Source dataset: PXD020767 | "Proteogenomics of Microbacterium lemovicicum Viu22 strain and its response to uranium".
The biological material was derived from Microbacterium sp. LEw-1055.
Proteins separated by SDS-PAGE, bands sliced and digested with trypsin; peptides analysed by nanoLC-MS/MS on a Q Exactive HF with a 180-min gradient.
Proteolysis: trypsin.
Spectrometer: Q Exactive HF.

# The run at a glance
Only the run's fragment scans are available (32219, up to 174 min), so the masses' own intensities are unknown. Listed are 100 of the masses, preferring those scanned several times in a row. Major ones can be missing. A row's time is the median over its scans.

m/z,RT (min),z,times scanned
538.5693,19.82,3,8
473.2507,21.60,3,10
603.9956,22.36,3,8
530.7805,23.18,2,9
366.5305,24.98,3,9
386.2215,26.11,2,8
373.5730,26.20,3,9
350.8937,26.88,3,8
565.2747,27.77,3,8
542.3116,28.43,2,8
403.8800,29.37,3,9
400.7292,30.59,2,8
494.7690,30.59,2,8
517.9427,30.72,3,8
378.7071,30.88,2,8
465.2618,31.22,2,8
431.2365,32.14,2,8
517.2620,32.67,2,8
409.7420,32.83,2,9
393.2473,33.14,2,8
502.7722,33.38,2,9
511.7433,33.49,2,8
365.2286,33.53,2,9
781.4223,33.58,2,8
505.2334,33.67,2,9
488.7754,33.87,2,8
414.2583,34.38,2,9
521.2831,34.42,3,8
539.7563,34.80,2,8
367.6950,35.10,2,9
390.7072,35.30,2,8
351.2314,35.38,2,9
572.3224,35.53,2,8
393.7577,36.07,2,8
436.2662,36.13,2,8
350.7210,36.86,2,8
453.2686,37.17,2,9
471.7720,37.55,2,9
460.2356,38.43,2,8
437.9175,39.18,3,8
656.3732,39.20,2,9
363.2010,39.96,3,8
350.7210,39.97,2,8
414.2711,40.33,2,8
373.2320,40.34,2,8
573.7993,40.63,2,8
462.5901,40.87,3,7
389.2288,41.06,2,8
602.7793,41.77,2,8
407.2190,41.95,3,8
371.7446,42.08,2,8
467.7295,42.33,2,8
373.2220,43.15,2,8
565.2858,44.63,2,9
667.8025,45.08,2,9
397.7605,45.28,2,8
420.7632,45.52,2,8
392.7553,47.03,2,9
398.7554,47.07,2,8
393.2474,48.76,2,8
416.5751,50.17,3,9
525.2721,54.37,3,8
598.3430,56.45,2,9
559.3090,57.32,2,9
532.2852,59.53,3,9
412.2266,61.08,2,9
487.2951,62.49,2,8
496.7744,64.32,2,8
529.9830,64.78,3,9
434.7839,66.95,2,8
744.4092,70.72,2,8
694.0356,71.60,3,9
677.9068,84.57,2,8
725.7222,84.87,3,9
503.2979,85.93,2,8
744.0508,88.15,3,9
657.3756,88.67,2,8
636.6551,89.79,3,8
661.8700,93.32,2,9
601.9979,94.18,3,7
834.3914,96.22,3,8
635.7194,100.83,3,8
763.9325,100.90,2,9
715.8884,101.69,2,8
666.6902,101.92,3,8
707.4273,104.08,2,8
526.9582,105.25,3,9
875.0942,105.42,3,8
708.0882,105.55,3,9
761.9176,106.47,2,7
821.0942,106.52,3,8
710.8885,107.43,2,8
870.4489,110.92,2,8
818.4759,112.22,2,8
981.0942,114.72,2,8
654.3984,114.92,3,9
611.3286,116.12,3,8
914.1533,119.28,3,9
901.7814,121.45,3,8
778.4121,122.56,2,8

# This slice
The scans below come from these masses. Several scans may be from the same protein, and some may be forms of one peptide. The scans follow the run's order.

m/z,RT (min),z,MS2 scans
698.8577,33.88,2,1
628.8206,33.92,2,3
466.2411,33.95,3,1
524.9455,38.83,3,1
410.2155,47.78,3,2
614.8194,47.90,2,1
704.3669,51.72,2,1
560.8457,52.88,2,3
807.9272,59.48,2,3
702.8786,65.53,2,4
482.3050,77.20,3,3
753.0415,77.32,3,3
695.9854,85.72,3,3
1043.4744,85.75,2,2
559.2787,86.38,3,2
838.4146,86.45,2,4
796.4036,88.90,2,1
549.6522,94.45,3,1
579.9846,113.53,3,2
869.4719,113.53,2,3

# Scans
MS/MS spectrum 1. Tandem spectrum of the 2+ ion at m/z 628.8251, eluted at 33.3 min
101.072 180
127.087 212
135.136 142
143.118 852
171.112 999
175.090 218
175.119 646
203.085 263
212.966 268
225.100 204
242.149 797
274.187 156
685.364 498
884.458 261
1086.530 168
Likeliest peptide: AVAMAQGPQEVR
Confidence in the match: confident
Assigned peaks: y1 = 175.119 | y2 = 274.187 | y6 = 685.364 | y8 = 884.458 | y10 = 1086.530 | b2 = 171.112 | b3 = 242.149 | a2 = 143.118 | internal AM-CO = 175.090 | internal AM = 203.085 | imm Q = 101.072

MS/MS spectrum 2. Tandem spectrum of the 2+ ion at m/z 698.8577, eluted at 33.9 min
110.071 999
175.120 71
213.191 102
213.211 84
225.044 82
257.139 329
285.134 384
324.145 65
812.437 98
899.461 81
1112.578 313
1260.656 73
Likeliest peptide: HFGGVSPINAQNR
Confidence in the match: probable
Assigned peaks: y1 = 175.120 | y7 = 812.437 | y8 = 899.461 | y11 = 1112.578 | b2 = 285.134 | b3-H2O = 324.145 | a2 = 257.139 | imm H = 110.071

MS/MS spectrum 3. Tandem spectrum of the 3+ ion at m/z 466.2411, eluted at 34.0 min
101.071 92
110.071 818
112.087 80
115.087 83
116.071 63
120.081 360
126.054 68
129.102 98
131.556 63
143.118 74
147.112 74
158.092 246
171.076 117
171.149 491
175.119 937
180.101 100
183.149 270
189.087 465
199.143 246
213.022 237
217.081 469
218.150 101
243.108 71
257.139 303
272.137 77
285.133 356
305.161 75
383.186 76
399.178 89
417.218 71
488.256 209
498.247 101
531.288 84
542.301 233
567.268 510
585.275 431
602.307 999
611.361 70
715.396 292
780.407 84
Likeliest peptide: HFGGVSPINAQNR
Confidence in the match: confident
Assigned peaks: y1 = 175.119 | y3 = 417.218 | y4 = 488.256 | y5 = 602.307 | y6 = 715.396 | b2 = 285.133 | b4 = 399.178 | b5 = 498.247 | b6 = 585.275 | y1-NH3 = 158.092 | y2-NH3 = 272.137 | b6-H2O = 567.268 | a2 = 257.139 | internal QN = 243.108 | imm Q = 101.071 | imm H = 110.071 | imm R-NH3 = 112.087 | imm F = 120.081

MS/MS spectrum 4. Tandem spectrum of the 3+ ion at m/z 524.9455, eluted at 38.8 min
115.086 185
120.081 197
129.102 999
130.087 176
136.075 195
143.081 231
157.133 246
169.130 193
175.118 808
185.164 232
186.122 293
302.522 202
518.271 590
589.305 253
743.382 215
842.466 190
Likeliest peptide: AEFRAPAVAAAGSQAR
Confidence in the match: probable
Assigned peaks: y1 = 175.118 | y5 = 518.271 | y6 = 589.305 | b7 = 743.382 | internal AA-CO = 115.086 | internal AA = 143.081 | imm F = 120.081

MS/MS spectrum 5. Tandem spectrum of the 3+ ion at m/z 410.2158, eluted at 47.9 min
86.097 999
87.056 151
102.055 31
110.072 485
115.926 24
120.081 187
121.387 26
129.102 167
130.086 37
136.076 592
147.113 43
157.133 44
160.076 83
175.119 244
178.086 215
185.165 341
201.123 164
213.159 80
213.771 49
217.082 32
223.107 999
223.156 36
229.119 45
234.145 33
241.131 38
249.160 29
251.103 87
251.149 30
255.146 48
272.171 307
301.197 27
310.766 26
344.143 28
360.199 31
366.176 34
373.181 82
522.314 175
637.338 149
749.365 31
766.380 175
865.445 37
Likeliest peptide: SYLVEDIHPR
Confidence in the match: confident
Assigned peaks: y1 = 175.119 | y2 = 272.171 | y4 = 522.314 | y5 = 637.338 | y6 = 766.380 | y7 = 865.445 | b2 = 251.103 | y2-NH3 = 255.146 | y6-NH3 = 749.365 | a2 = 223.107 | internal LV-CO = 185.165 | internal VE-CO = 201.123 | internal LV = 213.159 | internal IH-CO = 223.156 | internal VE = 229.119 | internal IH = 251.149 | internal VED = 344.143 | internal DIH = 366.176 | imm L/I = 86.097 | imm E = 102.055 | imm H = 110.072 | imm Y = 136.076

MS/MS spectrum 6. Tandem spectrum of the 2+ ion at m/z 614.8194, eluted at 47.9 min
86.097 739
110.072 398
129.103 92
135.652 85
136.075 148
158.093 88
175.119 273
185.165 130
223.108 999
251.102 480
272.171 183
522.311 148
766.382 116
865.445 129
Same neutral mass as scan 5, in a different charge state and at about the same time. Recurring here: scan 5's b2, y1, y2, y4, y6 and y7.
Likeliest peptide: SYLVEDIHPR
Confidence in the match: confident
Assigned peaks: y1 = 175.119 | y2 = 272.171 | y4 = 522.311 | y6 = 766.382 | y7 = 865.445 | b2 = 251.102 | y1-NH3 = 158.093 | a2 = 223.108 | imm L/I = 86.097 | imm H = 110.072 | imm Y = 136.075

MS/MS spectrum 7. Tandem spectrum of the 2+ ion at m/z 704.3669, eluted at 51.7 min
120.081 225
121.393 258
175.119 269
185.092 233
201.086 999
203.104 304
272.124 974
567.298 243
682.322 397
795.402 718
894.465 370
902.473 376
Likeliest peptide: AEALEVLDASPHR
Confidence in the match: confident
Assigned peaks: y1 = 175.119 | y5 = 567.298 | y6 = 682.322 | y7 = 795.402 | y8 = 894.465 | b2 = 201.086 | b3 = 272.124 | internal SP = 185.092

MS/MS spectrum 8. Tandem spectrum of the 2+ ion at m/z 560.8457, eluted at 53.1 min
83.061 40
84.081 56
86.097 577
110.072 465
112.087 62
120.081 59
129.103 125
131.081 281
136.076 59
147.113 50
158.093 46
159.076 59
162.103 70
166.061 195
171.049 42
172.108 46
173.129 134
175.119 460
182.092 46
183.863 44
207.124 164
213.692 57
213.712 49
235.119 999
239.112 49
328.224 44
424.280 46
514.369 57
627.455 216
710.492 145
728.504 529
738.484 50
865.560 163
Likeliest peptide: SAPHTLILLR
Confidence in the match: confident
Assigned peaks: y1 = 175.119 | y4 = 514.369 | y5 = 627.455 | y6 = 728.504 | y7 = 865.560 | b2 = 159.076 | y1-NH3 = 158.093 | y6-H2O = 710.492 | y7-H2O++ = 424.280 | a2 = 131.081 | internal PH-CO = 207.124 | internal PH = 235.119 | internal HT = 239.112 | internal TLI = 328.224 | imm L/I = 86.097 | imm H = 110.072 | imm R-NH3 = 112.087

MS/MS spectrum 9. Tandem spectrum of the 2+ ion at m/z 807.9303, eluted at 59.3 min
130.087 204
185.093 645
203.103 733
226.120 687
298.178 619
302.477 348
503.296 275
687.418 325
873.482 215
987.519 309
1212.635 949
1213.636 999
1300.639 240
Likeliest peptide: TTLSPQNADAIQLSR
Confidence in the match: probable
Assigned peaks: y4 = 503.296 | y6 = 687.418 | y8 = 873.482 | y9 = 987.519 | y11 = 1212.635 | b2 = 203.103 | b2-H2O = 185.093 | b3-H2O = 298.178 | internal PQ = 226.120 | y11 isotope = 1213.636

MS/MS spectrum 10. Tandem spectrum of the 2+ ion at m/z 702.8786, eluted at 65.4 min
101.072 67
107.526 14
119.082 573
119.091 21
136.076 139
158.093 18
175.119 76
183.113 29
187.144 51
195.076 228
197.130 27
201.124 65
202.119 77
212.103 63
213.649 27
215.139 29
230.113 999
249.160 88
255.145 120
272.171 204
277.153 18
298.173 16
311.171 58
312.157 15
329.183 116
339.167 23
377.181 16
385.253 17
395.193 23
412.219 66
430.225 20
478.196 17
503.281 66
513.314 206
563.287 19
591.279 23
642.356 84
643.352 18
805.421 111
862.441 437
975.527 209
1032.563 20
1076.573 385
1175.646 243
Likeliest peptide: TQVTLGYEGAIPR
Confidence in the match: confident
Assigned peaks: y1 = 175.119 | y2 = 272.171 | y3 = 385.253 | y5 = 513.314 | y6 = 642.356 | y7 = 805.421 | y8 = 862.441 | y9 = 975.527 | y10 = 1076.573 | y11 = 1175.646 | b2 = 230.113 | b3 = 329.183 | b4 = 430.225 | y1-NH3 = 158.093 | y2-NH3 = 255.145 | y12-H2O++ = 643.352 | b2-H2O = 212.103 | b3-H2O = 311.171 | b3-NH3 = 312.157 | b4-H2O = 412.219 | a2 = 202.119 | internal VT-H2O = 183.113 | internal TL-CO = 187.144 | internal TL-H2O = 197.130 | internal VT = 201.124 | internal TL = 215.139 | imm Q = 101.072 | imm Y = 136.076

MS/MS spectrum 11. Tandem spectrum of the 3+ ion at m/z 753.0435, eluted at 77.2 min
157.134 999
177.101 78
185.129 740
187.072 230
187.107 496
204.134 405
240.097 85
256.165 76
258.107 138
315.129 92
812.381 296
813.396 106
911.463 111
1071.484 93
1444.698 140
Likeliest peptide: ALAGEQSGVGFESLVHDDQIGK
Confidence in the match: probable
Assigned peaks: y2 = 204.134 | y7 = 812.381 | y8 = 911.463 | y13 = 1444.698 | b2 = 185.129 | b3 = 256.165 | b9 = 813.396 | y2-NH3 = 187.107 | a2 = 157.134 | internal GE = 187.072 | internal EQ-H2O = 240.097 | internal EQ = 258.107 | internal GEQ = 315.129

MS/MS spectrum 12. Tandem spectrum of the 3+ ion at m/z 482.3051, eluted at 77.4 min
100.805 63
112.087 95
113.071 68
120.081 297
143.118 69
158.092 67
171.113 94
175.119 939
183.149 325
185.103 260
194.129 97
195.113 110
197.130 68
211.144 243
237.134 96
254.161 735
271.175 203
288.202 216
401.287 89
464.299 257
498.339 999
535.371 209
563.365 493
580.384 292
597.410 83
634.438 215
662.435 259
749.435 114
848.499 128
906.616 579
Likeliest peptide: IGDPRPLVVPILR
Confidence in the match: confident
Assigned peaks: y1 = 175.119 | y2 = 288.202 | y3 = 401.287 | y4 = 498.339 | y5 = 597.410 | y8 = 906.616 | y10++ = 580.384 | b2 = 171.113 | b7 = 749.435 | b8 = 848.499 | y1-NH3 = 158.092 | y2-NH3 = 271.175 | a2 = 143.118 | internal PL-CO = 183.149 | internal VP = 197.130 | internal PL = 211.144 | internal PR = 254.161 | internal PRPL = 464.299 | internal PRPLV = 563.365 | internal PRPLVV = 662.435 | imm R-NH3 = 112.087

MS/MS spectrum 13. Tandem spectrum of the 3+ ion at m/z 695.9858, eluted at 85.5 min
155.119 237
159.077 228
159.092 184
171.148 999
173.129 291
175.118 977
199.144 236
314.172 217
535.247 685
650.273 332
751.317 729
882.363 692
Likeliest peptide: GTFADANTIDVVMTDGSSER
Confidence in the match: probable
Assigned peaks: y1 = 175.118 | y5 = 535.247 | y6 = 650.273 | y7 = 751.317 | y8 = 882.363 | b2 = 159.077 | internal VV-CO = 171.148 | internal VV = 199.144 | internal DVV = 314.172

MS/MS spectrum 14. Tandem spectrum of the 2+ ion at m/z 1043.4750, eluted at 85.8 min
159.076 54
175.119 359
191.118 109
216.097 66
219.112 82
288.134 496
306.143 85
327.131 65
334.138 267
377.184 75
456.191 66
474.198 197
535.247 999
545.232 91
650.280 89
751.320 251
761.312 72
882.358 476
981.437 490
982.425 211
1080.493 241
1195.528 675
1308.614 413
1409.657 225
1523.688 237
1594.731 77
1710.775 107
The same neutral mass as scan 13, in a different charge state and at about the same time. Shared peaks include scan 13's b2, y1, y5, y6, y7 and y8.
Likeliest peptide: GTFADANTIDVVMTDGSSER
Confidence in the match: confident
Assigned peaks: y1 = 175.119 | y5 = 535.247 | y6 = 650.280 | y7 = 751.320 | y8 = 882.358 | y9 = 981.437 | y10 = 1080.493 | y11 = 1195.528 | y12 = 1308.614 | y13 = 1409.657 | y14 = 1523.688 | y15 = 1594.731 | b2 = 159.076 | b3 = 306.143 | b4 = 377.184 | b3-H2O = 288.134 | b5-H2O = 474.198 | b6-H2O = 545.232 | b8-NH3 = 761.312 | internal FA-CO = 191.118 | internal NT = 216.097 | internal FA = 219.112 | internal FAD = 334.138

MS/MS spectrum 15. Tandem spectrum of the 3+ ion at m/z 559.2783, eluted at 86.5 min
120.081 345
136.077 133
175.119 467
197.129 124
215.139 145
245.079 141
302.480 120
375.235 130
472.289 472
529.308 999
Likeliest peptide: TSMELEVDEIGPSLR
Confidence in the match: probable
Assigned peaks: y1 = 175.119 | y3 = 375.235 | y4 = 472.289 | y5 = 529.308 | internal DE = 245.079

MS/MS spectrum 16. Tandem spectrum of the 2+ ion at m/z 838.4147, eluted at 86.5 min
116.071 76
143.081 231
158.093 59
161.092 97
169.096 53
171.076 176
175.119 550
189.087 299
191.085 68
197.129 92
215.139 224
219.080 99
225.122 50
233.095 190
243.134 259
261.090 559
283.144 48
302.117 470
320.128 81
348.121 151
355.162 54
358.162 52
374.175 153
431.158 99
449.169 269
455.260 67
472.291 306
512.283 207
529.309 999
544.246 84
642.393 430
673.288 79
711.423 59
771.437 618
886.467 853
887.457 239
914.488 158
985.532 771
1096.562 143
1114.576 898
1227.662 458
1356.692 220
The same neutral mass as scan 15, at another charge and at about the same time. Shared peaks include scan 15's y1, y4 and y5.
Likeliest peptide: TSMELEVDEIGPSLR
Confidence in the match: confident
Assigned peaks: y1 = 175.119 | y4 = 472.291 | y5 = 529.309 | y6 = 642.393 | y7 = 771.437 | y8 = 886.467 | y9 = 985.532 | y10 = 1114.576 | y11 = 1227.662 | y12 = 1356.692 | b2 = 189.087 | b3 = 320.128 | b4 = 449.169 | y1-NH3 = 158.093 | y4-NH3 = 455.260 | y5-NH3 = 512.283 | y10-H2O = 1096.562 | b2-H2O = 171.076 | b3-H2O = 302.117 | b4-H2O = 431.158 | b5-H2O = 544.246 | b6-H2O = 673.288 | a2 = 161.092 | internal SM-CO = 191.085 | internal EL-CO = 215.139 | internal SM = 219.080 | internal EL-H2O = 225.122 | internal ME-CO = 233.095 | internal EL = 243.134 | internal ME = 261.090 | internal SME = 348.121 | internal DEI = 358.162 | internal MEL = 374.175

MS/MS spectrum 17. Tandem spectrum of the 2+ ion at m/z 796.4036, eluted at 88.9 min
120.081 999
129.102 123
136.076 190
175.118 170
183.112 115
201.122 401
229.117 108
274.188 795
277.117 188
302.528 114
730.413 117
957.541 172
Likeliest peptide: EVFEEAGVELVDVR selected as M+1
Confidence in the match: probable
Assigned peaks: y1 = 175.118 | y2 = 274.188 | y6 = 730.413 | y9 = 957.541 | b2 = 229.117 | a2 = 201.122 | internal FE = 277.117 | imm F = 120.081

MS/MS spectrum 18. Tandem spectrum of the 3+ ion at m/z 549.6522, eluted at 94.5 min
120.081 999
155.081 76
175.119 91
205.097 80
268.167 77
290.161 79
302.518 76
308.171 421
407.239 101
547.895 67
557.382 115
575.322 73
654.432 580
Likeliest peptide: GIHVPAVFGDPGLLVR
Confidence in the match: probable
Assigned peaks: y1 = 175.119 | y5 = 557.382 | y6 = 654.432 | b3 = 308.171 | b4 = 407.239 | b6 = 575.322 | b3-H2O = 290.161 | internal PG = 155.081 | internal FG = 205.097 | internal VPA = 268.167 | imm F = 120.081

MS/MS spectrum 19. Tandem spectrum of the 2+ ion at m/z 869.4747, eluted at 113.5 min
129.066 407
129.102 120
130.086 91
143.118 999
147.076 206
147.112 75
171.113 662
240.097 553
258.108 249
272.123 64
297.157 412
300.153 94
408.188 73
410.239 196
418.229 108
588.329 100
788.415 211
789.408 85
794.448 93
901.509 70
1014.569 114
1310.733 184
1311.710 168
Likeliest peptide: GIEQPAQLIAEAVAEAK
Confidence in the match: confident
Assigned peaks: y1 = 147.112 | y4 = 418.229 | y6 = 588.329 | y8 = 788.415 | y9 = 901.509 | y10 = 1014.569 | y13 = 1310.733 | b2 = 171.113 | b3 = 300.153 | y1-H2O = 129.102 | y1-NH3 = 130.086 | a2 = 143.118 | internal EQ-H2O = 240.097 | internal EQ = 258.108 | internal AEA = 272.123 | internal QPA = 297.157 | internal PAQL = 410.239

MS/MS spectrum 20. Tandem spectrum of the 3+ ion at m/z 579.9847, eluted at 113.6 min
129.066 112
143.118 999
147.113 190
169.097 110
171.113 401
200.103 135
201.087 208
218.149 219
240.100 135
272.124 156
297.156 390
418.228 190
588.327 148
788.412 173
Same neutral mass as scan 19, in a different charge state and at about the same time. The peaks in common include scan 19's b2, y1, y4, y6 and y8.
Likeliest peptide: GIEQPAQLIAEAVAEAK
Confidence in the match: probable
Assigned peaks: y1 = 147.113 | y2 = 218.149 | y4 = 418.228 | y6 = 588.327 | y8 = 788.412 | b2 = 171.113 | a2 = 143.118 | internal PA = 169.097 | internal AQ = 200.103 | internal AE = 201.087 | internal AEA = 272.124 | internal QPA = 297.156

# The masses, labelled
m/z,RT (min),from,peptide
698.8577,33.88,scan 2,HFGGVSPINAQNR
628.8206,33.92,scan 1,AVAMAQGPQEVR
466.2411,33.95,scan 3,HFGGVSPINAQNR
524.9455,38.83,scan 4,AEFRAPAVAAAGSQAR
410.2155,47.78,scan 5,SYLVEDIHPR
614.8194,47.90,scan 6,SYLVEDIHPR
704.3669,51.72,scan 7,AEALEVLDASPHR
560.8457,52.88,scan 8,SAPHTLILLR
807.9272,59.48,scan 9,TTLSPQNADAIQLSR
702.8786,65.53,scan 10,TQVTLGYEGAIPR
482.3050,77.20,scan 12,IGDPRPLVVPILR
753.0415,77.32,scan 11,ALAGEQSGVGFESLVHDDQIGK
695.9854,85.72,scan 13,GTFADANTIDVVMTDGSSER
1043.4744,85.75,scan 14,GTFADANTIDVVMTDGSSER
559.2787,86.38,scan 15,TSMELEVDEIGPSLR
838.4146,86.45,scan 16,TSMELEVDEIGPSLR
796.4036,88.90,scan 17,EVFEEAGVELVDVR selected as M+1
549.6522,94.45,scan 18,GIHVPAVFGDPGLLVR
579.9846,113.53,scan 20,GIEQPAQLIAEAVAEAK
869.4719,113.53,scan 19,GIEQPAQLIAEAVAEAK